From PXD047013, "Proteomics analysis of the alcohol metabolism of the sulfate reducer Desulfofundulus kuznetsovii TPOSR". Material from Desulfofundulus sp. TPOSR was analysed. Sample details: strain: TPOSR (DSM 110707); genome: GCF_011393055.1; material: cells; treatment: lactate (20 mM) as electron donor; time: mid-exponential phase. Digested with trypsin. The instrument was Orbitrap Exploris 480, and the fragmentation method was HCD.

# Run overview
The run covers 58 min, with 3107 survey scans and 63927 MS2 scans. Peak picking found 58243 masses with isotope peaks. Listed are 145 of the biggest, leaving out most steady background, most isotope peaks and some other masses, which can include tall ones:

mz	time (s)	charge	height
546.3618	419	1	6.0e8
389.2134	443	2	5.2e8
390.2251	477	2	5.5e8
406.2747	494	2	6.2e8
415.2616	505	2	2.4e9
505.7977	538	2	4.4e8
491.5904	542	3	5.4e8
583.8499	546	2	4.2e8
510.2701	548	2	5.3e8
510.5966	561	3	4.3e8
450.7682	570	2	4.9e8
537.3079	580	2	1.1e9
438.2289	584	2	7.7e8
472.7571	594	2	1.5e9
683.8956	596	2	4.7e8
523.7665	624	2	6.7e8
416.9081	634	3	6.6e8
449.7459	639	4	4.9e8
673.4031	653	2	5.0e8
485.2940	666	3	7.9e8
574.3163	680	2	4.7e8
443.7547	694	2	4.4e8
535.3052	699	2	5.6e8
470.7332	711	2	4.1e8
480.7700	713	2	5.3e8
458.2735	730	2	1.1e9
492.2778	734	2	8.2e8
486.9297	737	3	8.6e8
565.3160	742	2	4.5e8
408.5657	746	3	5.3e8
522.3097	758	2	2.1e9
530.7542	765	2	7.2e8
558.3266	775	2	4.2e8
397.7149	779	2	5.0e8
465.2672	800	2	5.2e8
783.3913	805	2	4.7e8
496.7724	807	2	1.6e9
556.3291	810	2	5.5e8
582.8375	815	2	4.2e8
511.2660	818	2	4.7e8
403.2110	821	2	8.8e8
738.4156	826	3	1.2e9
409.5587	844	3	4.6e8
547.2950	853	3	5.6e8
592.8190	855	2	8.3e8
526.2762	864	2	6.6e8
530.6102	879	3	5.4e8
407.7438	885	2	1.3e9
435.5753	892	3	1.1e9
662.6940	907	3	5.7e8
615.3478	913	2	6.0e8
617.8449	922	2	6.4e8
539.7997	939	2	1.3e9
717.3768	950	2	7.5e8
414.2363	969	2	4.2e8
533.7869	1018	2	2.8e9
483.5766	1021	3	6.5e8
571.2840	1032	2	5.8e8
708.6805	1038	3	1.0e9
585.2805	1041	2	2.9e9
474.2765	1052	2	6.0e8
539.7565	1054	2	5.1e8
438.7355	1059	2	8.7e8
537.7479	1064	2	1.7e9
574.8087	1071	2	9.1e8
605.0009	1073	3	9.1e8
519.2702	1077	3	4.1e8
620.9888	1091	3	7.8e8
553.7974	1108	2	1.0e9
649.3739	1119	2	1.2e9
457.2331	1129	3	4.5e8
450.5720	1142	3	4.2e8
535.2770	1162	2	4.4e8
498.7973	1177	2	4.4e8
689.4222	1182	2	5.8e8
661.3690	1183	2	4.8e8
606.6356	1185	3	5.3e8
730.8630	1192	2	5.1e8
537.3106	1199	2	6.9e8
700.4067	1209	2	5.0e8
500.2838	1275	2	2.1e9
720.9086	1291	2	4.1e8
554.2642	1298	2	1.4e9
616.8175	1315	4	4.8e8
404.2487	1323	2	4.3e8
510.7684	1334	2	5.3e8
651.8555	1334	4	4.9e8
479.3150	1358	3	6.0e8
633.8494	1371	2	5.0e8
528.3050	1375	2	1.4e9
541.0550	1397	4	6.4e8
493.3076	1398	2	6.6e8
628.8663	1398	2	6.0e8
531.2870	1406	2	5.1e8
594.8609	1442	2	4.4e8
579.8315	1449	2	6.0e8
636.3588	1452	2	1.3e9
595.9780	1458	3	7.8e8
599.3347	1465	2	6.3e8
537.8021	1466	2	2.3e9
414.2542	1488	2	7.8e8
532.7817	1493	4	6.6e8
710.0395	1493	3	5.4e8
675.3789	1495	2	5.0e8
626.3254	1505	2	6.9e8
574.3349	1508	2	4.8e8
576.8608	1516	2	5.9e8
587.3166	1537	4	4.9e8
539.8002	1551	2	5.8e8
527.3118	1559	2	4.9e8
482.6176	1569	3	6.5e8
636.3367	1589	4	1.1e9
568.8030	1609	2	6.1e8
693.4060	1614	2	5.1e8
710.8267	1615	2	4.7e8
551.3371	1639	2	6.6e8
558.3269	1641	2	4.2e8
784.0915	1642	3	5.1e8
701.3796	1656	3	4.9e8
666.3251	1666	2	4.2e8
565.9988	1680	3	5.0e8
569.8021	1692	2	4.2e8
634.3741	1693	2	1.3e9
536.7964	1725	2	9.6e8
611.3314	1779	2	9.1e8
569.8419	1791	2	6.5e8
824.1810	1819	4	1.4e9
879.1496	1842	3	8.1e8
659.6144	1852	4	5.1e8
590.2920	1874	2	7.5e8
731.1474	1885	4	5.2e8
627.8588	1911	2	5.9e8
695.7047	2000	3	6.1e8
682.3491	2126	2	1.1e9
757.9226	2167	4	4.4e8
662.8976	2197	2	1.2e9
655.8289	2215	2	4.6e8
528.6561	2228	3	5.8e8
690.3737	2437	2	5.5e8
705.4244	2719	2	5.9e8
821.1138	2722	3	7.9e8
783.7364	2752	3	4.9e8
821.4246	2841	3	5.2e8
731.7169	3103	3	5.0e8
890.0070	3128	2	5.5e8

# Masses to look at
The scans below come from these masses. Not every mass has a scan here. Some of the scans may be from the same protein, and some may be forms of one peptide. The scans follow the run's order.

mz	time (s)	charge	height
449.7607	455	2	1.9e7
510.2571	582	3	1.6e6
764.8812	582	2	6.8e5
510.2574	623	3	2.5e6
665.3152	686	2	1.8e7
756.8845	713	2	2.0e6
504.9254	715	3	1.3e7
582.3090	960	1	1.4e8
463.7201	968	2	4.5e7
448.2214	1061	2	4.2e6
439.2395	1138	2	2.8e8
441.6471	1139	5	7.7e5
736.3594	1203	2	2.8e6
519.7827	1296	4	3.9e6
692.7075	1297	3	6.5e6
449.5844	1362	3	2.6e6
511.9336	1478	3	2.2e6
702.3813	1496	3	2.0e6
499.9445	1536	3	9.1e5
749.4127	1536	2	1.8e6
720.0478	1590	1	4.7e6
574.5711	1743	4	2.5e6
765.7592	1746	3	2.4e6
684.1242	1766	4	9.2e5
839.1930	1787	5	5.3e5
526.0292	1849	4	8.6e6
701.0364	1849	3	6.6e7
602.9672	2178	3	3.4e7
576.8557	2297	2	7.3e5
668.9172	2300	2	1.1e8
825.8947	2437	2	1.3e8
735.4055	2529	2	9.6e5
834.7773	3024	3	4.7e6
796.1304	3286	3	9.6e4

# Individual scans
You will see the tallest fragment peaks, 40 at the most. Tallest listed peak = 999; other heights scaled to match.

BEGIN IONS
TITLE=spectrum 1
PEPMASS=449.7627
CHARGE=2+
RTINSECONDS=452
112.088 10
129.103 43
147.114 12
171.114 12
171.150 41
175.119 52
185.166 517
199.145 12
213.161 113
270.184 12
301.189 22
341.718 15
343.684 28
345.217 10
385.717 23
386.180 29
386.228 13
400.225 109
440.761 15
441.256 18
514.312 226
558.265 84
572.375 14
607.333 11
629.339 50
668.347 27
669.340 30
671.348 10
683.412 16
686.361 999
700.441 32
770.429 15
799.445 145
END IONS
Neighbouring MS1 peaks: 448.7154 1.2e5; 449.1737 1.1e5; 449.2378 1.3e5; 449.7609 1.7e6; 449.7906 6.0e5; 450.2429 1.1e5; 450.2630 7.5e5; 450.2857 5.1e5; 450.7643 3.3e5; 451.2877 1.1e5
Possible identities:
* VIGDGRPGK, near certain, 99%
Source protein: Branched-chain-amino-acid aminotransferase (ilvE, A0A1M6E5K7, Desulfofundulus thermosubterraneus)
Interpreted peaks:
  147.114 y1 +K
  301.189 y3 +PG
  514.312 y5 +GR
  629.339 y6 +D
  686.361 y7 +G
  343.684 y7++
  799.445 y8 +I
  400.225 y8++
  213.161 b2 +VI
  270.184 b3 +G
  129.103 y1-H2O
  668.347 y7-H2O
  669.340 y7-NH3
  185.166 a2
  171.114 int. IG
  386.180 int. GDGR
  112.088 imm. R-NH3

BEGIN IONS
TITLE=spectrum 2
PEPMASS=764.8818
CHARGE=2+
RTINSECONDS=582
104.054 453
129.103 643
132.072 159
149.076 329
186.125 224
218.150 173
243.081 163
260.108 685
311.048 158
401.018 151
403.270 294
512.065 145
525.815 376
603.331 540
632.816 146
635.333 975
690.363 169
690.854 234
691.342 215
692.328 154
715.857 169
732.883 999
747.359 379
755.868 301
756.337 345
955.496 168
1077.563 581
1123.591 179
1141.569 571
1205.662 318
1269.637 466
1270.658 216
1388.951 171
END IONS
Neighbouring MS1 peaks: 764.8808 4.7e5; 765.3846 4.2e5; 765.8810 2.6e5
Possible identities:
* MQKGEM(+15.99)LYEGKAK, very likely, 90%
Source protein: Phosphoribosylaminoimidazole-succinocarboxamide synthase (purC, A0A1M6IVI9, Desulfofundulus thermosubterraneus)
Interpreted peaks:
  218.150 y2 +AK
  403.270 y4 +GK
  955.496 y8
  1141.569 y10 +GE
  635.333 y11++ +K
  260.108 b2 +MQ
  129.103 y1-H2O
  1077.563 y10-CH4SO
  1205.662 y11-CH4SO
  603.331 y11-CH4SO++
  690.363 y12-H2O++
  690.854 y12-NH3++
  243.081 b2-NH3
  732.883 p-CH4SO++
  755.868 p-H2O++
  186.125 int. KG
  104.054 imm. M

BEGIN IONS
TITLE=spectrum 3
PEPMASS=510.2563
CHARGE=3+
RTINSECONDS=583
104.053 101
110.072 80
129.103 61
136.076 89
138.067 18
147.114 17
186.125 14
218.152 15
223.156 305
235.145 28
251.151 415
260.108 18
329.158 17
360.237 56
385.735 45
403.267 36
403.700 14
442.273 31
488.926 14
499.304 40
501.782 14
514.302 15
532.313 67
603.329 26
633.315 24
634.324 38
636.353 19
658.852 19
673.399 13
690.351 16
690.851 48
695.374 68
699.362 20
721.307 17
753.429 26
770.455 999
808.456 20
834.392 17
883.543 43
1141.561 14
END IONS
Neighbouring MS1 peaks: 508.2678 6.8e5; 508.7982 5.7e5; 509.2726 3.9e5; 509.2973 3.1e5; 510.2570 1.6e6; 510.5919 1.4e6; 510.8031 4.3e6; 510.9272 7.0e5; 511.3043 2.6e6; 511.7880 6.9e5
The same neutral mass as scan 2, at another charge and at about the same time. Recurring here: scan 2's b2, y2, y4 and y10.
Possible identities:
* MQKGEM(+15.99)LYEGKAK, near certain, 99%
Source protein: Phosphoribosylaminoimidazole-succinocarboxamide synthase (purC, A0A1M6IVI9, Desulfofundulus thermosubterraneus)
Interpreted peaks:
  147.114 y1 +K
  218.152 y2 +A
  403.267 y4 +GK
  532.313 y5 +E
  695.374 y6 +Y
  808.456 y7 +L
  1141.561 y10 +GEM(+15.99)
  699.362 y12++ +QK
  260.108 b2 +MQ
  721.307 b6
  834.392 b7 +L
  129.103 y1-H2O
  514.302 y5-H2O
  690.351 y12-H2O++
  690.851 y12-NH3++
  488.926 p-CH4SO+++
  104.053 imm. M
  136.076 imm. Y
Probable co-eluting peptide: HLPVVDKGR (2+), giving b2 251.151, y3 360.237, y6 673.399, y7 770.455, y8 883.543

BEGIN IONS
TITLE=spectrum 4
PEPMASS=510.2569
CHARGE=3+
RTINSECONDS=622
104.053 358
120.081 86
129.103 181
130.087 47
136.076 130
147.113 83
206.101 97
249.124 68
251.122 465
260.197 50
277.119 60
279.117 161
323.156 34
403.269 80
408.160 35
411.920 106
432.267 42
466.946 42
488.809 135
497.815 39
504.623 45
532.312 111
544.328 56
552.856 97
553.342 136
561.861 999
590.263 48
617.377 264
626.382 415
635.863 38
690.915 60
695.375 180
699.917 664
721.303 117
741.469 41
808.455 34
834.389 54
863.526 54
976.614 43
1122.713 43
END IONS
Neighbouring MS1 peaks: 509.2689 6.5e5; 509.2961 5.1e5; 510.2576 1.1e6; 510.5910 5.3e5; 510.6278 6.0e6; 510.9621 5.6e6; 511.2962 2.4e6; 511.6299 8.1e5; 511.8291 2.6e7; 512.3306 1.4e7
Same precursor as scan 3. A modification may sit on another residue here, which would move the fragments between the two sites. Recurring here: scan 3's b6, b7, y1, y4, y5, y6 and y7.
Possible identities:
* M(+15.99)QKGEMLYEGKAK, very likely, 90%
* MQKGEM(+15.99)LYEGKAK, long shot, 10%
Positional isomers that this scan does not fully resolve.
Source protein: Phosphoribosylaminoimidazole-succinocarboxamide synthase (purC, A0A1M6IVI9, Desulfofundulus thermosubterraneus)
Interpreted peaks for the leading candidate:
  147.113 y1 +K
  403.269 y4 +GKA
  532.312 y5 +E
  695.375 y6 +Y
  808.455 y7 +L
  590.263 b5
  721.303 b6 +M
  834.389 b7 +L
  129.103 y1-H2O
  130.087 y1-NH3
  104.053 imm. M
  136.076 imm. Y

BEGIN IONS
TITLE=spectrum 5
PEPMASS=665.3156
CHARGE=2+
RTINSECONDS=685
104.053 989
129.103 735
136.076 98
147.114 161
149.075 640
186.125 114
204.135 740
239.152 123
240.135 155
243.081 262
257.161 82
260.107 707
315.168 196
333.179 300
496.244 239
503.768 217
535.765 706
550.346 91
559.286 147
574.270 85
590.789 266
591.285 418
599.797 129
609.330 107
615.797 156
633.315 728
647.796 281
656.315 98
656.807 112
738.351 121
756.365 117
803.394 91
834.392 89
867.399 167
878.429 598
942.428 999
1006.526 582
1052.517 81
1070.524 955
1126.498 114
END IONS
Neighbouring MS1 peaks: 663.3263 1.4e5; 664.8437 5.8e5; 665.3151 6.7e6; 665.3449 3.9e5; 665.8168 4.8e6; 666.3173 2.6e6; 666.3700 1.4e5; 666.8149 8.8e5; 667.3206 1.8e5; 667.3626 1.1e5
Compared with scan 3, the neutral mass is about 199.13 Da lighter. Shared peaks include that scan's b2, b7 and y1. Moved by the same mass: scan 3's y4 to 204.135 (y2 here), y5 to 333.179 (y3 here), y6 to 496.244 (y4 here), y7 to 609.330 (y5 here), y10 to 942.428 (y8 here).
Possible identities:
* MQKGEM(+15.99)LYEGK, near certain, 99%
Source protein: Phosphoribosylaminoimidazole-succinocarboxamide synthase (purC, A0A1M6IVI9, Desulfofundulus thermosubterraneus)
Interpreted peaks:
  147.114 y1 +K
  204.135 y2 +G
  333.179 y3 +E
  496.244 y4 +Y
  609.330 y5 +L
  756.365 y6 +M(+15.99)
  942.428 y8 +GE
  1070.524 y9 +K
  535.765 y9++
  599.797 y10++ +Q
  260.107 b2 +MQ
  574.270 b5 +KGE
  834.392 b7 +M(+15.99)L
  1126.498 b9 +YE
  129.103 y1-H2O
  186.125 y2-H2O
  315.168 y3-H2O
  738.351 y6-H2O
  867.399 y7-H2O
  878.429 y8-CH4SO
  1006.526 y9-CH4SO
  1052.517 y9-H2O
  503.768 y9-CH4SO++
  590.789 y10-H2O++
  591.285 y10-NH3++
  243.081 b2-NH3
  633.315 p-CH4SO++
  656.315 p-H2O++
  656.807 p-NH3++
  257.161 int. QK
  104.053 imm. M
  136.076 imm. Y

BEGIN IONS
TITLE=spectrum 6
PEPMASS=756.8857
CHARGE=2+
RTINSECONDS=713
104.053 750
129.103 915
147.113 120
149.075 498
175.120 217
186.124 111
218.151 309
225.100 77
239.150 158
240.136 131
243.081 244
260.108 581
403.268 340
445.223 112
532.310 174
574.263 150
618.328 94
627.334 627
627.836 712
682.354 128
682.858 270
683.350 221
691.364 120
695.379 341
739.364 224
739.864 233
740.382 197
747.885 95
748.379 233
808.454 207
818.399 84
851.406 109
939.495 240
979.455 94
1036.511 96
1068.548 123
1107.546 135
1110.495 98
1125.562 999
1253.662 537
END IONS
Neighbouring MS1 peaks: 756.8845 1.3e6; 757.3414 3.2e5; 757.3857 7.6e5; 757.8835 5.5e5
Against scan 3, the neutral mass is about 15.99 Da lighter. Recurring here: scan 3's b2, y1, y2, y4, y5, y6 and y7. Moved by the same mass, divided by the ion's charge: that scan's b7 to 818.399, y10 to 1125.562, y12++ to 691.364.
Possible identities:
* MQKGEMLYEGKAK, near certain, 99%
Source protein: Phosphoribosylaminoimidazole-succinocarboxamide synthase (purC, A0A1M6IVI9, Desulfofundulus thermosubterraneus)
Interpreted peaks:
  147.113 y1 +K
  218.151 y2 +A
  403.268 y4 +GK
  532.310 y5 +E
  695.379 y6 +Y
  808.454 y7 +L
  939.495 y8 +M
  1068.548 y9 +E
  1125.562 y10 +G
  1253.662 y11 +K
  627.334 y11++
  691.364 y12++ +Q
  260.108 b2 +MQ
  445.223 b4 +KG
  574.263 b5 +E
  818.399 b7 +ML
  1110.495 b9 +YE
  129.103 y1-H2O
  1107.546 y10-H2O
  618.328 y11-H2O++
  682.354 y12-H2O++
  682.858 y12-NH3++
  243.081 b2-NH3
  747.885 p-H2O++
  748.379 p-NH3++
  186.124 int. KG
  104.053 imm. M
  627.836 y11++ 13C

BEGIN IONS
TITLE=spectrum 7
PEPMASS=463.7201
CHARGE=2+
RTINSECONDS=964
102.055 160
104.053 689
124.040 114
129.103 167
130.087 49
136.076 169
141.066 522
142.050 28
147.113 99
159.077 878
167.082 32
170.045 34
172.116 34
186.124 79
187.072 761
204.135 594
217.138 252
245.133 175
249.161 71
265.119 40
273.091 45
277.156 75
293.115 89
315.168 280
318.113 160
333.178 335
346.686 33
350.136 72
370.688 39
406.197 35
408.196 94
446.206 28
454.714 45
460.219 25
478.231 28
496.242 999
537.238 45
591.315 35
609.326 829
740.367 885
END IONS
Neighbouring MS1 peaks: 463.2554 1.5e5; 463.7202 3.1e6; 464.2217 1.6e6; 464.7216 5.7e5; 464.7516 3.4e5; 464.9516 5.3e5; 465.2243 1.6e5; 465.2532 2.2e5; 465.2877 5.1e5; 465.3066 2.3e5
Relative to scan 5, the neutral mass is about 403.19 Da lighter. Recurring here: that scan's y1, y2, y3, y4 and y5.
Possible identities:
* GEMLYEGK, near certain, 99%
Source protein: Phosphoribosylaminoimidazole-succinocarboxamide synthase (purC, A0A1M6IVI9, Desulfofundulus thermosubterraneus)
Interpreted peaks:
  147.113 y1 +K
  204.135 y2 +G
  333.178 y3 +E
  496.242 y4 +Y
  609.326 y5 +L
  740.367 y6 +M
  370.688 y6++
  187.072 b2 +GE
  318.113 b3 +M
  129.103 y1-H2O
  130.087 y1-NH3
  186.124 y2-H2O
  315.168 y3-H2O
  478.231 y4-H2O
  591.315 y5-H2O
  159.077 a2
  454.714 p-H2O++
  217.138 int. ML-CO
  245.133 int. ML
  249.161 int. LY-CO
  265.119 int. YE-CO
  277.156 int. LY
  293.115 int. YE
  350.136 int. YEG
  406.197 int. LYE
  408.196 int. MLY
  537.238 int. EMLY
  102.055 imm. E
  104.053 imm. M
  136.076 imm. Y

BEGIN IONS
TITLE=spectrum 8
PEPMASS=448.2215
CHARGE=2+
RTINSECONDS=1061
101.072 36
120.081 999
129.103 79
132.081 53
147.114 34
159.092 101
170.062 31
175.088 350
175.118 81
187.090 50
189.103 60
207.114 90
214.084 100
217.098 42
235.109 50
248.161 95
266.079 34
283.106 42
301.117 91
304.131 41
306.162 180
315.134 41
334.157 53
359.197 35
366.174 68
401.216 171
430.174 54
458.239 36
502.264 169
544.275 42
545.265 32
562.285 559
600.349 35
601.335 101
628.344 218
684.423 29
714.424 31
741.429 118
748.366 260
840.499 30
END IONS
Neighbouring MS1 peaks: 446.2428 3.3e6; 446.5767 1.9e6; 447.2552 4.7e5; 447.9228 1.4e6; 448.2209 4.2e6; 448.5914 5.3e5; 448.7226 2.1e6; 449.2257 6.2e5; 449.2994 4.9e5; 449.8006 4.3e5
Possible identities:
* FWDAQTK, toss-up, 60%
Source protein: Phosphoribosylaminoimidazole-succinocarboxamide synthase (purC, A0A1M6IVI9, Desulfofundulus thermosubterraneus), if the peptide is right
Interpreted peaks:
  147.114 y1 +K
  248.161 y2 +T
  562.285 y5 +DAQ
  748.366 y6 +W
  334.157 b2 +FW
  129.103 y1-H2O
  359.197 y3-NH3
  544.275 y5-H2O
  366.174 y6-NH3++
  306.162 a2
  315.134 int. DAQ
  101.072 imm. Q
  120.081 imm. F
  159.092 imm. W
Probable co-eluting peptide: TQRLEIVTPER (3+), giving y1 175.118, y3 401.216, y4 502.264, y5 601.335, b5 628.344, b6 741.429, b7 840.499

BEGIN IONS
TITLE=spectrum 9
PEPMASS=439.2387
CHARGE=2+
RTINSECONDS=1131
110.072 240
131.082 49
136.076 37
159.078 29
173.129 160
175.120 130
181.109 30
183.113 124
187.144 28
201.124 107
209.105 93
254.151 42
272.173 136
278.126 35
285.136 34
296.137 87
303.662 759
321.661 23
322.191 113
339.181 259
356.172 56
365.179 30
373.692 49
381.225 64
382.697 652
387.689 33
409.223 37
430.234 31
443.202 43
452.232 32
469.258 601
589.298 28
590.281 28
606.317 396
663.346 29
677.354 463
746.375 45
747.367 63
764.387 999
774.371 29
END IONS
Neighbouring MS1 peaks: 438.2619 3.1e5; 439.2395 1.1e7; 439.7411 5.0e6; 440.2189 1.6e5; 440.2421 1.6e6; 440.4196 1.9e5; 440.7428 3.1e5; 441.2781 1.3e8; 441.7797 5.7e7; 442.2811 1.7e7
Possible identities:
* ISAHFFR, near certain, 99%
Source protein: Phosphoribosylaminoimidazole-succinocarboxamide synthase (purC, A0A1M6IVI9, Desulfofundulus thermosubterraneus)
Interpreted peaks:
  175.120 y1 +R
  322.191 y2 +F
  469.258 y3 +F
  606.317 y4 +H
  303.662 y4++
  677.354 y5 +A
  339.181 y5++
  764.387 y6 +S
  382.697 y6++
  201.124 b2 +IS
  409.223 b4 +AH
  452.232 y3-NH3
  746.375 y6-H2O
  747.367 y6-NH3
  373.692 y6-H2O++
  183.113 b2-H2O
  254.151 b3-H2O
  173.129 a2
  381.225 a4
  430.234 p-H2O++
  131.082 int. SA-CO
  159.078 int. SA
  181.109 int. AH-CO
  209.105 int. AH
  278.126 int. SAH-H2O
  285.136 int. HF
  296.137 int. SAH
  356.172 int. AHF
  443.202 int. SAHF
  110.072 imm. H

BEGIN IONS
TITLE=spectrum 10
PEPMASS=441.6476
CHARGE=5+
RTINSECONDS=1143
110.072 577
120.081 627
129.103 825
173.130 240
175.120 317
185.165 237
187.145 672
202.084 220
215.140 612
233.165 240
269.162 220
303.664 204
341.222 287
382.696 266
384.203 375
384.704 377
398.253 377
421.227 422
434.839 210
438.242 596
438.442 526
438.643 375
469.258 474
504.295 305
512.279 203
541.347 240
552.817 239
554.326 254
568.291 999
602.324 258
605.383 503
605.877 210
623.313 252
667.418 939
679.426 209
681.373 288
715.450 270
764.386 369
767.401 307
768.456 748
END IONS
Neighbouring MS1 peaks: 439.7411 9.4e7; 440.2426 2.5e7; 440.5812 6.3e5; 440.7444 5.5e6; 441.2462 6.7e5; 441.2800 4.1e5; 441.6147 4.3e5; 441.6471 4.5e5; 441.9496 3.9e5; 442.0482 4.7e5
Compared with scan 9, the neutral mass is about 1326.74 Da heavier. Shared peaks include scan 9's y1, y3, y4++, y6 and y6++.
Possible identities:
* KGTISGKGELNNKISAHFFR, very likely, 90%
Source protein: Phosphoribosylaminoimidazole-succinocarboxamide synthase (purC, A0A1M6IVI9, Desulfofundulus thermosubterraneus)
Interpreted peaks:
  175.120 y1 +R
  469.258 y3 +FF
  303.664 y4++ +H
  764.386 y6 +SA
  382.696 y6++
  602.324 y16+++
  269.162 b3-H2O
  421.227 b9-NH3++
  438.242 p-NH3^5
  110.072 imm. H
  120.081 imm. F
  438.442 p-NH3^5 13C
  438.643 p-NH3^5 13C2

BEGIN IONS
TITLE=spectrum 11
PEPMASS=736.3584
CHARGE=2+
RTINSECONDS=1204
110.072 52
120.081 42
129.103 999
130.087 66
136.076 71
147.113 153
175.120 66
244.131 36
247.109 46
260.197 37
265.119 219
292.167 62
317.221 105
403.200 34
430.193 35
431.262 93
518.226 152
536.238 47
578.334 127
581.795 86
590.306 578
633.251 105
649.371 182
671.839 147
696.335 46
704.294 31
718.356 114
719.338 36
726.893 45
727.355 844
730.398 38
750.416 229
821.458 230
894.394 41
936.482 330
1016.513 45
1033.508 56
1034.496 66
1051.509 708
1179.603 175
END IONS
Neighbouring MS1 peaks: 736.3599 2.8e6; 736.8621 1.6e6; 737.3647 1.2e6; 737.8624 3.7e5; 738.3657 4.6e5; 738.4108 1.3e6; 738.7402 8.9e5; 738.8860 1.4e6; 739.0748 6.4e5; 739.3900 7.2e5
Possible identities:
* EYKDDATAFNGLK, near certain, 99%
Source protein: Phosphoribosylaminoimidazole-succinocarboxamide synthase (purC, A0A1M6IVI9, Desulfofundulus thermosubterraneus)
Interpreted peaks:
  147.113 y1 +K
  260.197 y2 +L
  317.221 y3 +G
  431.262 y4 +N
  578.334 y5 +F
  649.371 y6 +A
  750.416 y7 +T
  821.458 y8 +A
  936.482 y9 +D
  1051.509 y10 +D
  1179.603 y11 +K
  590.306 y11++
  671.839 y12++ +Y
  536.238 b4
  894.394 b8
  129.103 y1-H2O
  130.087 y1-NH3
  1033.508 y10-H2O
  1034.496 y10-NH3
  581.795 y11-NH3++
  403.200 b3-H2O
  518.226 b4-H2O
  633.251 b5-H2O
  704.294 b6-H2O
  265.119 a2
  727.355 p-H2O++
  244.131 int. KD
  292.167 int. YK
  430.193 int. KDDA
  120.081 imm. F
  136.076 imm. Y

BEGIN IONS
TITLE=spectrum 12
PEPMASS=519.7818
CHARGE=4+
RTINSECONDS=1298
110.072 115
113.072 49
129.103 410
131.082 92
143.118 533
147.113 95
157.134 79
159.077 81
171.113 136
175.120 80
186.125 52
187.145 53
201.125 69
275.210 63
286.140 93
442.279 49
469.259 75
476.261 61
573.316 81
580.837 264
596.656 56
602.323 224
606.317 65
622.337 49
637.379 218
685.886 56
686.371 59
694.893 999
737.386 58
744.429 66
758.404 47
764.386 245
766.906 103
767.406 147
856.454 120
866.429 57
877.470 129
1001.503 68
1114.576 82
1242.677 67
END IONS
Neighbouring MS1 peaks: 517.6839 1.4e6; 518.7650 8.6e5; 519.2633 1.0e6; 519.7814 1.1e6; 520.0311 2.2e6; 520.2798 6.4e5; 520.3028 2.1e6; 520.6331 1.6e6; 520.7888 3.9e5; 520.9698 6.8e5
Relative to scan 10, this peptide measures about 128.10 Da lighter. Recurring here: scan 10's y1, y3, y6 and y16+++.
Possible identities:
* GTISGKGELNNKISAHFFR, near certain, 99%
Source protein: Phosphoribosylaminoimidazole-succinocarboxamide synthase (purC, A0A1M6IVI9, Desulfofundulus thermosubterraneus)
Interpreted peaks:
  175.120 y1 +R
  469.259 y3 +FF
  606.317 y4 +H
  764.386 y6 +SA
  877.470 y7 +I
  766.906 y13++
  573.316 y15+++ +GK
  602.323 y16+++ +S
  159.077 b2 +GT
  131.082 a2
  110.072 imm. H
  767.406 y13++ 13C

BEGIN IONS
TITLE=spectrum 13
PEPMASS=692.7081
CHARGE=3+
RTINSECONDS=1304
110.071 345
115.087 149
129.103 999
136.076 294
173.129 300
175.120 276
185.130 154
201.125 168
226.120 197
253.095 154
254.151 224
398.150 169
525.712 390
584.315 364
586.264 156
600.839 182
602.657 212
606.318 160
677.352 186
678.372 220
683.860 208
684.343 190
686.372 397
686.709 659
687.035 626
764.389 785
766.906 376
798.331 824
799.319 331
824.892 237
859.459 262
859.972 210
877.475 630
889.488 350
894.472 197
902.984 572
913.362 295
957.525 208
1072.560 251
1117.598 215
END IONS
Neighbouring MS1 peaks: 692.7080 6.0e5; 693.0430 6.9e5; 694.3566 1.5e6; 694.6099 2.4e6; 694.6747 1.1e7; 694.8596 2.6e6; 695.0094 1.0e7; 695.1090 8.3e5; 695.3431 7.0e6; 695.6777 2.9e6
Same neutral mass as scan 12, in a different charge state and at about the same time. Recurring here: scan 12's y1, y4, y6, y7 and y13++.
Possible identities:
* GTISGKGELNNKISAHFFR, very likely, 90%
Source protein: Phosphoribosylaminoimidazole-succinocarboxamide synthase (purC, A0A1M6IVI9, Desulfofundulus thermosubterraneus)
Interpreted peaks:
  175.120 y1 +R
  606.318 y4 +HFF
  677.352 y5 +A
  764.389 y6 +S
  877.475 y7 +I
  766.906 y13++
  859.459 y15++ +GK
  902.984 y16++ +S
  894.472 y16-NH3++
  254.151 b3-H2O
  584.315 b7-NH3
  686.709 p-H2O+++
  687.035 p-NH3+++
  173.129 int. IS-CO
  201.125 int. IS
  110.071 imm. H

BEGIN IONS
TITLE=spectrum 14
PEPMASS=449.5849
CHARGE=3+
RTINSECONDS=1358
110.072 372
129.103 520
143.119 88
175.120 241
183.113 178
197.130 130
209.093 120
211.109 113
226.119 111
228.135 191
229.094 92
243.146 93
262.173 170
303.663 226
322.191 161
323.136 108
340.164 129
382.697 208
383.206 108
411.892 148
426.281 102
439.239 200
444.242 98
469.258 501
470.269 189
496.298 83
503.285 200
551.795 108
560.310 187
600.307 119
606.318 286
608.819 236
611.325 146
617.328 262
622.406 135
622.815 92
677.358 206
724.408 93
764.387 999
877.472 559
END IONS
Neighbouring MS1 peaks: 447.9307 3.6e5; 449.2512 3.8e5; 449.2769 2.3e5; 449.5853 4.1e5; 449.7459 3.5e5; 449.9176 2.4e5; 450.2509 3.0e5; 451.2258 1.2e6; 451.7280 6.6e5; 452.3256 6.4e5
Relative to scan 9, this peptide measures about 469.27 Da heavier. Shared peaks include that scan's y1, y2, y3, y4, y4++, y5, y6 and y6++.
Possible identities:
* LNNKISAHFFR, near certain, 99%
Source protein: Phosphoribosylaminoimidazole-succinocarboxamide synthase (purC, A0A1M6IVI9, Desulfofundulus thermosubterraneus)
Interpreted peaks:
  175.120 y1 +R
  322.191 y2 +F
  469.258 y3 +F
  606.318 y4 +H
  303.663 y4++
  677.358 y5 +A
  764.387 y6 +S
  382.697 y6++
  877.472 y7 +I
  439.239 y7++
  503.285 y8++ +K
  560.310 y9++ +N
  617.328 y10++ +N
  411.892 y10+++
  228.135 b2 +LN
  470.269 b4 +NK
  551.795 y9-NH3++
  608.819 y10-NH3++
  211.109 b2-NH3
  724.408 b7-NH3
  229.094 int. NN
  243.146 int. NK
  110.072 imm. H

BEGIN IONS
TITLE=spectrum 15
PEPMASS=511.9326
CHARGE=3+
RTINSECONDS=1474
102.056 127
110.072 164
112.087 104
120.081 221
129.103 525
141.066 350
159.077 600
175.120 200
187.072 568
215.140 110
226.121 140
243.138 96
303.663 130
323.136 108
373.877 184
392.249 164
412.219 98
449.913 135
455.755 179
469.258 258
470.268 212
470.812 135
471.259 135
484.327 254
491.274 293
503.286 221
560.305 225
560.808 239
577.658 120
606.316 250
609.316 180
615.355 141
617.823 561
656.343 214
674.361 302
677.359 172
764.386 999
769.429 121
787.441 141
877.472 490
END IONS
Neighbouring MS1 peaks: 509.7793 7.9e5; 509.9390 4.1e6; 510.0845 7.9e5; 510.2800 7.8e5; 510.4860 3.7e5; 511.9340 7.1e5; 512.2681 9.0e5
Relative to scan 14, the neutral mass is about 187.04 Da heavier. Shared peaks include that scan's y3, y4, y4++, y5, y6, y7, y8++ and y9++.
Possible identities:
* GELN(+0.98)NKISAHFFR, likely, 65%
* GELNN(+0.98)KISAHFFR, long shot, 35%
Positional isomers that this scan does not fully resolve.
Source protein: Phosphoribosylaminoimidazole-succinocarboxamide synthase (purC, A0A1M6IVI9, Desulfofundulus thermosubterraneus)
Interpreted peaks for the leading candidate:
  175.120 y1 +R
  469.258 y3 +FF
  606.316 y4 +H
  303.663 y4++
  677.359 y5 +A
  764.386 y6 +S
  877.472 y7 +I
  503.286 y8++ +K
  560.305 y9++ +N
  617.823 y10++ +N(+0.98)
  412.219 y10+++
  674.361 y11++ +L
  449.913 y11+++
  187.072 b2 +GE
  159.077 a2
  471.259 int. LN(+0.98)NK
  102.056 imm. E
  110.072 imm. H
  112.087 imm. R-NH3
  120.081 imm. F
  560.808 y9++ 13C

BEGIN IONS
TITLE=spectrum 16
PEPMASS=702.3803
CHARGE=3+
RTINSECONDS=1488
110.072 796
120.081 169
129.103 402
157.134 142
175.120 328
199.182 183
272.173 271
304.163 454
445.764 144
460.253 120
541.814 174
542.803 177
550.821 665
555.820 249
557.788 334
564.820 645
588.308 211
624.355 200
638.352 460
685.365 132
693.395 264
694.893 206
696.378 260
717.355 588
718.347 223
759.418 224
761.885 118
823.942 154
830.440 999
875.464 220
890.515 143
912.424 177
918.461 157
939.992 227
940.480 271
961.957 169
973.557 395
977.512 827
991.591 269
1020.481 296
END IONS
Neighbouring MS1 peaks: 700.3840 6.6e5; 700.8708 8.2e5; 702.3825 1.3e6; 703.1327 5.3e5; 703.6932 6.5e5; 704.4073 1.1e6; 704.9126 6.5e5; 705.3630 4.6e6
Possible identities: no reliable match

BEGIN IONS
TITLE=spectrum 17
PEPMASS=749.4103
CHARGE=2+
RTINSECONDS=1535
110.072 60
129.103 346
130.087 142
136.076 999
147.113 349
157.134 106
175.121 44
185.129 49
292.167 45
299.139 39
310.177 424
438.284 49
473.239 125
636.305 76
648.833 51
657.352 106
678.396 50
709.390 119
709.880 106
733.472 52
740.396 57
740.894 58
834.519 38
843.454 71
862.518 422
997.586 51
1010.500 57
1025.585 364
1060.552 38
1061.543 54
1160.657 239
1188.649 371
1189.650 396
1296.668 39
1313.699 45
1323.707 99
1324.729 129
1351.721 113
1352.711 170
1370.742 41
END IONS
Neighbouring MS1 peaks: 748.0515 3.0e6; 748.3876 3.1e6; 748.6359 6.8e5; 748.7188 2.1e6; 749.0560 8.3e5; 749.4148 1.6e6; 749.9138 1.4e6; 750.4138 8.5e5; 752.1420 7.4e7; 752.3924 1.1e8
Possible identities:
* ALPRPVVEYYYK, near certain, 99%
Source protein: Phosphoribosylaminoimidazole-succinocarboxamide synthase (purC, A0A1M6IVI9, Desulfofundulus thermosubterraneus)
Interpreted peaks:
  147.113 y1 +K
  310.177 y2 +Y
  473.239 y3 +Y
  636.305 y4 +Y
  1060.552 y8
  1313.699 y10 +PR
  657.352 y10++
  185.129 b2 +AL
  438.284 b4 +PR
  733.472 b7 +PVV
  862.518 b8 +E
  1025.585 b9 +Y
  1188.649 b10 +Y
  1351.721 b11 +Y
  129.103 y1-H2O
  130.087 y1-NH3
  292.167 y2-H2O
  1296.668 y10-NH3
  648.833 y10-NH3++
  157.134 a2
  834.519 a8
  997.586 a9
  1160.657 a10
  740.894 p-NH3++
  678.396 int. PRPVVE
  136.076 imm. Y
  1189.650 b10 13C

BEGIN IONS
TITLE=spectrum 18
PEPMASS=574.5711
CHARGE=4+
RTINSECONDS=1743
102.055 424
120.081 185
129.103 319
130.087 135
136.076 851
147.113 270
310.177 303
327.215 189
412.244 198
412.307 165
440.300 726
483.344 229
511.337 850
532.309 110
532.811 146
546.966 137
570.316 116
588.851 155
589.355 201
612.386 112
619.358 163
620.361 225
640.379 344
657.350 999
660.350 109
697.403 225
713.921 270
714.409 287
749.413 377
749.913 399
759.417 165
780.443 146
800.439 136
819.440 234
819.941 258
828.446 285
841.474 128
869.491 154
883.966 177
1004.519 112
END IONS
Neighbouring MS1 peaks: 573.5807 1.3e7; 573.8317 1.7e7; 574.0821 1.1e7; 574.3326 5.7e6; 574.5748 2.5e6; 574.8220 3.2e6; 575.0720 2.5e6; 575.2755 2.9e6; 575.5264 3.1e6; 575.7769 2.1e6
Against scan 17, the neutral mass is about 797.45 Da heavier. The peaks in common include that scan's y1, y2 and y10++.
Possible identities:
* RLGLAEGTALPRPVVEYYYK, near certain, 99%
Source protein: Phosphoribosylaminoimidazole-succinocarboxamide synthase (purC, A0A1M6IVI9, Desulfofundulus thermosubterraneus)
Interpreted peaks:
  147.113 y1 +K
  310.177 y2 +Y
  657.350 y10++
  749.413 y12++ +AL
  828.446 y14++ +GT
  327.215 b3 +RLG
  440.300 b4 +L
  511.337 b5 +A
  640.379 b6 +E
  697.403 b7 +G
  869.491 b9 +TA
  129.103 y1-H2O
  130.087 y1-NH3
  819.440 y14-H2O++
  819.941 y14-NH3++
  883.966 y15-H2O++
  780.443 b8-H2O
  412.307 a4
  483.344 a5
  612.386 a6
  570.316 p-NH3++++
  102.055 imm. E
  136.076 imm. Y
  749.913 y12++ 13C

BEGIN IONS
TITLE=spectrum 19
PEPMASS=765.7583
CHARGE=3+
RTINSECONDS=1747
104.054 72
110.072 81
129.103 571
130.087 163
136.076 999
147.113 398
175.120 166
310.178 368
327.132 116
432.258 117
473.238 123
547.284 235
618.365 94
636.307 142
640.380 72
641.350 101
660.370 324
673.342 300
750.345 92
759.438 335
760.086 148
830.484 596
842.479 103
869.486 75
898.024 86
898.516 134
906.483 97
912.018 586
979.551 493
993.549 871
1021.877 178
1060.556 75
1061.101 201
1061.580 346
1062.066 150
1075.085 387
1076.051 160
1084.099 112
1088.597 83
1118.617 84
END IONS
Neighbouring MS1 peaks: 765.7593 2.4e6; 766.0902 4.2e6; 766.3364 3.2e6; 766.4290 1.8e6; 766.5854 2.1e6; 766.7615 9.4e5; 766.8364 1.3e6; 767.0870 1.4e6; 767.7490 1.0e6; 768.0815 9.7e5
The same neutral mass as scan 18, at another charge and at about the same time. The peaks in common include scan 18's b6, b9, y1 and y2.
Possible identities:
* RLGLAEGTALPRPVVEYYYK, very likely, 90%
Source protein: Phosphoribosylaminoimidazole-succinocarboxamide synthase (purC, A0A1M6IVI9, Desulfofundulus thermosubterraneus)
Interpreted peaks:
  147.113 y1 +K
  310.178 y2 +Y
  473.238 y3 +Y
  636.307 y4 +Y
  640.380 b6
  869.486 b9 +GTA
  618.365 b12++ +LPR
  830.484 b16++
  912.018 b17++ +Y
  993.549 b18++ +Y
  1075.085 b19++ +Y
  129.103 y1-H2O
  130.087 y1-NH3
  1061.580 y19-NH3++
  760.086 p-NH3+++
  327.132 int. YY
  136.076 imm. Y

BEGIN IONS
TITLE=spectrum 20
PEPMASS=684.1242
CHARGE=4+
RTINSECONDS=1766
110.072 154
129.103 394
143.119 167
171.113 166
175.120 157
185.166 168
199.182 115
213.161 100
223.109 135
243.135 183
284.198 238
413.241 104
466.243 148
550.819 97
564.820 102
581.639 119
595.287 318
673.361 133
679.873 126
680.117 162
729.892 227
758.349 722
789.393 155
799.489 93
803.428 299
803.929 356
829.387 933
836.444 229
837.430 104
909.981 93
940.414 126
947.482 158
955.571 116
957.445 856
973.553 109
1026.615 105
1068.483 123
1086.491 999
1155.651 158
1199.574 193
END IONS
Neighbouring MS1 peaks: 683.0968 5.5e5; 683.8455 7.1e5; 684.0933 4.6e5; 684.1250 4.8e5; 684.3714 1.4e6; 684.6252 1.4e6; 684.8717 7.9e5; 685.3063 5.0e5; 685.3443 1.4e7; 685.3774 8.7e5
Possible identities: no confident match

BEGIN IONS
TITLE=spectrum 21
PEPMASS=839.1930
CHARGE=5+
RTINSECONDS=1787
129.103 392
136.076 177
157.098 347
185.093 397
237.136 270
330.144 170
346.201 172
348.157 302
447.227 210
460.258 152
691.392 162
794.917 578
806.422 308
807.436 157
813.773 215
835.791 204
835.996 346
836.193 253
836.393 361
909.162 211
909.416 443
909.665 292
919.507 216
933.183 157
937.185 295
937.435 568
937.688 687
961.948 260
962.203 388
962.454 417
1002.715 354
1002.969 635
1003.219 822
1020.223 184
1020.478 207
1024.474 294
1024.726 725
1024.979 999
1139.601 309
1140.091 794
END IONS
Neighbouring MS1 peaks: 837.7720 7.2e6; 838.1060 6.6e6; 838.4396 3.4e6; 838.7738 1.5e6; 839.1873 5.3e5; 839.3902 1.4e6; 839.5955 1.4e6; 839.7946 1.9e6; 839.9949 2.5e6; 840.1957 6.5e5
Possible identities: unassigned

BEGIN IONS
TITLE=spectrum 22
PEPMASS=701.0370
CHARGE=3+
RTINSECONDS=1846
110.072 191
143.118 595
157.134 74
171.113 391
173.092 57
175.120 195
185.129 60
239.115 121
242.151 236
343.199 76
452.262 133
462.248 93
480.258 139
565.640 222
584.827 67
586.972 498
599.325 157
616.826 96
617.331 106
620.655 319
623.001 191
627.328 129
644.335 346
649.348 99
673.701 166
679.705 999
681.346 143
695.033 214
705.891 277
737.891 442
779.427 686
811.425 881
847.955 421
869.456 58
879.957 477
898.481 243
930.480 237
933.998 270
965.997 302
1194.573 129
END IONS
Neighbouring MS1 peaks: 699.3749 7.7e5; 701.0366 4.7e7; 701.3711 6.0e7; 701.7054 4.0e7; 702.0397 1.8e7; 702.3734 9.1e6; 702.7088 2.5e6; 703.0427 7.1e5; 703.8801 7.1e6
Possible identities: not identified

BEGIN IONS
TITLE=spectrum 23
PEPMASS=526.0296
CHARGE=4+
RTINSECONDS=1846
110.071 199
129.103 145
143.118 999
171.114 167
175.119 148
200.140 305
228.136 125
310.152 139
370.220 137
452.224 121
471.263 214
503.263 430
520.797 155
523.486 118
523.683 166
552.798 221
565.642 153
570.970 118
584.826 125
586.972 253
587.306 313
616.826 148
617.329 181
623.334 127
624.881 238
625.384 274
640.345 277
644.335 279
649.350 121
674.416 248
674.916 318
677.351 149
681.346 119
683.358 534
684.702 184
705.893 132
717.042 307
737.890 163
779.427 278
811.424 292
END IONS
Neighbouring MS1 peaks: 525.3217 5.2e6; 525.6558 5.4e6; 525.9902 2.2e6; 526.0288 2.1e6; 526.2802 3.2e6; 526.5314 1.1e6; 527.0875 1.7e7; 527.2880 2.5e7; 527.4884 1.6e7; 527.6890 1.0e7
Possible identities: unknown

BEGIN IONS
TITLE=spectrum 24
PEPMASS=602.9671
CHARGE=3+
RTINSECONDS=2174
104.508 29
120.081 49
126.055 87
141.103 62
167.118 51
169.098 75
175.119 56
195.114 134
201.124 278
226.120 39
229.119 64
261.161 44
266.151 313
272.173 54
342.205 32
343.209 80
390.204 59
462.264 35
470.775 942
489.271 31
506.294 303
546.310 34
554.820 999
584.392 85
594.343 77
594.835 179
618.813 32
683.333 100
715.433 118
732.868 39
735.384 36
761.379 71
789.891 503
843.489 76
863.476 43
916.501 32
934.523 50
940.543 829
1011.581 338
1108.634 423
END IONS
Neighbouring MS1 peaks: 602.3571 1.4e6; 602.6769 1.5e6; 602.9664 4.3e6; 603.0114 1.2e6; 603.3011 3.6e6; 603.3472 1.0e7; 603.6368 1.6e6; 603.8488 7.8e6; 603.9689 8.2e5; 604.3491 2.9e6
Possible identities:
* DLGGVEEAYQEVWRR, very likely, 90%
Source protein: Phosphoribosylaminoimidazole-succinocarboxamide synthase (purC, A0A1M6IVI9, Desulfofundulus thermosubterraneus)
Interpreted peaks:
  175.119 y1 +R
  618.813 y9++
  683.333 y10++ +E
  732.868 y11++ +V
  761.379 y12++ +G
  789.891 y13++ +G
  229.119 b2 +DL
  201.124 a2

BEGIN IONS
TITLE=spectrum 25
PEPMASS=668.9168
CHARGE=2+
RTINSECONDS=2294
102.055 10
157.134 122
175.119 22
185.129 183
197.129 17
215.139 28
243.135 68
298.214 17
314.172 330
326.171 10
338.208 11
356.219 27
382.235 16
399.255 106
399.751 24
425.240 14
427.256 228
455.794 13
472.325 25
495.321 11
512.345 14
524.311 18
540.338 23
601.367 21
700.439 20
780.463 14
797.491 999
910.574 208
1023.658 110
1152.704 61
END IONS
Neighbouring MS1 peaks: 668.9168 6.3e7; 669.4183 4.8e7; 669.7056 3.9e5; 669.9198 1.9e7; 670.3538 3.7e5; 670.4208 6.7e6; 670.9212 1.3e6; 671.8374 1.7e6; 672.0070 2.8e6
Possible identities:
* ALEIIPVEVVVR, near certain, 99%
Source protein: Phosphoribosylaminoimidazole-succinocarboxamide synthase (purC, A0A1M6IVI9, Desulfofundulus thermosubterraneus)
Interpreted peaks:
  175.119 y1 +R
  472.325 y4 +VVV
  601.367 y5 +E
  700.439 y6 +V
  797.491 y7 +P
  910.574 y8 +I
  455.794 y8++
  1023.658 y9 +I
  1152.704 y10 +E
  185.129 b2 +AL
  314.172 b3 +E
  427.256 b4 +I
  540.338 b5 +I
  780.463 y7-NH3
  157.134 a2
  512.345 a5
  197.129 int. PV
  215.139 int. LE-CO
  243.135 int. LE
  298.214 int. VVV
  326.171 int. PVE
  338.208 int. LEI-H2O
  356.219 int. LEI
  425.240 int. PVEV
  524.311 int. PVEVV
  102.055 imm. E

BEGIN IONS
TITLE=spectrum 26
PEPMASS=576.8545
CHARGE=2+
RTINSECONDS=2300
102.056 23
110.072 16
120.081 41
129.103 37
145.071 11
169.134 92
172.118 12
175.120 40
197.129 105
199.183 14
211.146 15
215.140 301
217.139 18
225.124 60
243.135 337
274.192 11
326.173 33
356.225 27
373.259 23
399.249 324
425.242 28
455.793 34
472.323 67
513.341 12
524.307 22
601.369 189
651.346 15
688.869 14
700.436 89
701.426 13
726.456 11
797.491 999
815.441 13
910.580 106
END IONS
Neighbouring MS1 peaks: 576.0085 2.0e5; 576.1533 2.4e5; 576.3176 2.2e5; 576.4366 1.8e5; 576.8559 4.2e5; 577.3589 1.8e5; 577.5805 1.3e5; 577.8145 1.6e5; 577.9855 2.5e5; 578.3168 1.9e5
Compared with scan 25, this peptide measures about 184.12 Da lighter. Recurring here: that scan's y1, y4, y5, y6, y7, y8 and y8++. Shifted by that mass: that scan's b4 to 243.135 (b2 here).
Possible identities:
* EIIPVEVVVR, near certain, 99%
Source protein: Phosphoribosylaminoimidazole-succinocarboxamide synthase (purC, A0A1M6IVI9, Desulfofundulus thermosubterraneus)
Interpreted peaks:
  175.120 y1 +R
  274.192 y2 +V
  373.259 y3 +V
  472.323 y4 +V
  601.369 y5 +E
  700.436 y6 +V
  797.491 y7 +P
  399.249 y7++
  910.580 y8 +I
  455.793 y8++
  243.135 b2 +EI
  356.225 b3 +I
  225.124 b2-H2O
  102.056 a1
  215.140 a2
  169.134 int. PV-CO
  197.129 int. PV
  211.146 int. IP
  326.173 int. PVE
  425.242 int. PVEV
  524.307 int. PVEVV

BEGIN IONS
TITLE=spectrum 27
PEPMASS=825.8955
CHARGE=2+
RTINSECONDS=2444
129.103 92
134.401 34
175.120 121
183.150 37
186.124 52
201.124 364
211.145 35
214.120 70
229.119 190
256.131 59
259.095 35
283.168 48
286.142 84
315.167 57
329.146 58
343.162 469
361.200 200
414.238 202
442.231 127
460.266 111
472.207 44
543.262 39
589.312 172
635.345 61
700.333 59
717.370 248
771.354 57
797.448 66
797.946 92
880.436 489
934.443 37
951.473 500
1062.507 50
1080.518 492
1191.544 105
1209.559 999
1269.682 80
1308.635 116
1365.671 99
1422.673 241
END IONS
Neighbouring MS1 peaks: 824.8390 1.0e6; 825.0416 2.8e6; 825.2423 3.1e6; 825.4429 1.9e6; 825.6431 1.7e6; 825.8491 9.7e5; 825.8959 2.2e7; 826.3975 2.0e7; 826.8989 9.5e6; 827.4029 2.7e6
Possible identities:
* DLGGVEEAYQEVWR, near certain, 99%
Source protein: Phosphoribosylaminoimidazole-succinocarboxamide synthase (purC, A0A1M6IVI9, Desulfofundulus thermosubterraneus)
Interpreted peaks:
  175.120 y1 +R
  361.200 y2 +W
  460.266 y3 +V
  589.312 y4 +E
  717.370 y5 +Q
  880.436 y6 +Y
  951.473 y7 +A
  1080.518 y8 +E
  1209.559 y9 +E
  1308.635 y10 +V
  1422.673 y12 +GG
  229.119 b2 +DL
  286.142 b3 +G
  343.162 b4 +G
  442.231 b5 +V
  771.354 b8 +EEA
  934.443 y7-NH3
  1062.507 y8-H2O
  1191.544 y9-H2O
  201.124 a2
  315.167 a4
  414.238 a5
  214.120 int. GGV
  259.095 int. EE
  543.262 int. QEVW

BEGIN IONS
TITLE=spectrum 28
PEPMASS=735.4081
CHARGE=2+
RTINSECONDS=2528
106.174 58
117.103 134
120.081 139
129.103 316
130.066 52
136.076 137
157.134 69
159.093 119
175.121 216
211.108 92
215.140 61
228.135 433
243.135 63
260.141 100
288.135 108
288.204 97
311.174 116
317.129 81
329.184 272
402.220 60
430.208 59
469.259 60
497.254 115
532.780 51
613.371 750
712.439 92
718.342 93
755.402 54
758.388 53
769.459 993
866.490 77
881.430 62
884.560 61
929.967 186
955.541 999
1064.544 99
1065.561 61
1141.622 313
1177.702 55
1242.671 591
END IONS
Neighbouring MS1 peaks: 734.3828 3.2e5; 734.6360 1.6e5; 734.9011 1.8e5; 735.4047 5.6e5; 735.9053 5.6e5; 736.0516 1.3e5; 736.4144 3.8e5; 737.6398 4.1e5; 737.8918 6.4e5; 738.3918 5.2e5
Possible identities:
* VQTWWGVPVELR, very likely, 90%
Source protein: DNA-directed DNA polymerase (SAMN02745219_01380, A0A1M6F6J7, Desulfofundulus thermosubterraneus)
Interpreted peaks:
  175.121 y1 +R
  288.204 y2 +L
  613.371 y5 +PVE
  712.439 y6 +V
  769.459 y7 +G
  955.541 y8 +W
  1141.622 y9 +W
  1242.671 y10 +T
  228.135 b2 +VQ
  329.184 b3 +T
  211.108 b2-NH3
  311.174 b3-H2O
  497.254 b4-H2O
  215.140 int. EL-CO
  243.135 int. EL
  260.141 int. TW-CO
  288.135 int. TW
  159.093 imm. W

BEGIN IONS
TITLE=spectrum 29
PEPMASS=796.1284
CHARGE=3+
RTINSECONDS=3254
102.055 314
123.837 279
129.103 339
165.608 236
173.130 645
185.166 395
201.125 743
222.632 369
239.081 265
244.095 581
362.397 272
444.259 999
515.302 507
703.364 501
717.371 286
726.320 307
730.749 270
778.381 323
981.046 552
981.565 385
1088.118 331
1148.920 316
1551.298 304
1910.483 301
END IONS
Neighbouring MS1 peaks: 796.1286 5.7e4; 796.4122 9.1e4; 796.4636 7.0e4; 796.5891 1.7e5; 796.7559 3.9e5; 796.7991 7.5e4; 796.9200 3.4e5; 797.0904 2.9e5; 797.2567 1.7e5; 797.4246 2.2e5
Possible identities: unidentified

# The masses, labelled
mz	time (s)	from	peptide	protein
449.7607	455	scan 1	VIGDGRPGK	ilvE
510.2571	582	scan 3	MQKGEM(+15.99)LYEGKAK	purC
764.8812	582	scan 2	MQKGEM(+15.99)LYEGKAK	purC
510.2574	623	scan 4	M(+15.99)QKGEMLYEGKAK (site uncertain)	purC
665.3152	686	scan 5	MQKGEM(+15.99)LYEGK	purC
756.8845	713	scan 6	MQKGEMLYEGKAK	purC
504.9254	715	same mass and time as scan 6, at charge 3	MQKGEMLYEGKAK	purC
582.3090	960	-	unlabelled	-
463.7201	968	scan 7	GEMLYEGK	purC
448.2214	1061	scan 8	FWDAQTK (uncertain)	purC, if the peptide is right
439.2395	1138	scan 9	ISAHFFR	purC
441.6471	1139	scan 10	KGTISGKGELNNKISAHFFR	purC
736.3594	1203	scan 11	EYKDDATAFNGLK	purC
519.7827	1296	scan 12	GTISGKGELNNKISAHFFR	purC
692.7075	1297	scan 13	GTISGKGELNNKISAHFFR	purC
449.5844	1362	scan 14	LNNKISAHFFR	purC
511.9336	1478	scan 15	GELN(+0.98)NKISAHFFR (site uncertain)	purC
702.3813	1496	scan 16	unlabelled	-
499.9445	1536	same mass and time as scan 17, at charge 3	ALPRPVVEYYYK	purC
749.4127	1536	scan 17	ALPRPVVEYYYK	purC
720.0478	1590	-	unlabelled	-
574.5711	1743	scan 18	RLGLAEGTALPRPVVEYYYK	purC
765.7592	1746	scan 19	RLGLAEGTALPRPVVEYYYK	purC
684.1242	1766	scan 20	unlabelled	-
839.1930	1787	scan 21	unlabelled	-
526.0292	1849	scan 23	unlabelled	-
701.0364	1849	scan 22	unlabelled	-
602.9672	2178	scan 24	DLGGVEEAYQEVWRR	purC
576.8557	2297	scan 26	EIIPVEVVVR	purC
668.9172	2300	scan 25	ALEIIPVEVVVR	purC
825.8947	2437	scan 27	DLGGVEEAYQEVWR	purC
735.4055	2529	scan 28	VQTWWGVPVELR	DNA-directed DNA polymerase (A0A1M6F6J7)
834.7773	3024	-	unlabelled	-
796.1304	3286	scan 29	unlabelled	-

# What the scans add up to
- Scans 2, 3, 4, 5, 6, 7, 9, 10, 11, 12, 13, 14, 15, 17, 18, 19, 24, 25, 26 and 27: 15 peptides of Phosphoribosylaminoimidazole-succinocarboxamide synthase (purC, A0A1M6IVI9, Desulfofundulus thermosubterraneus). These scans cover residues 1-13, 27-59, 83-94, 104-123 and 217-231 of its 234 residues. Scan 8 may belong here too.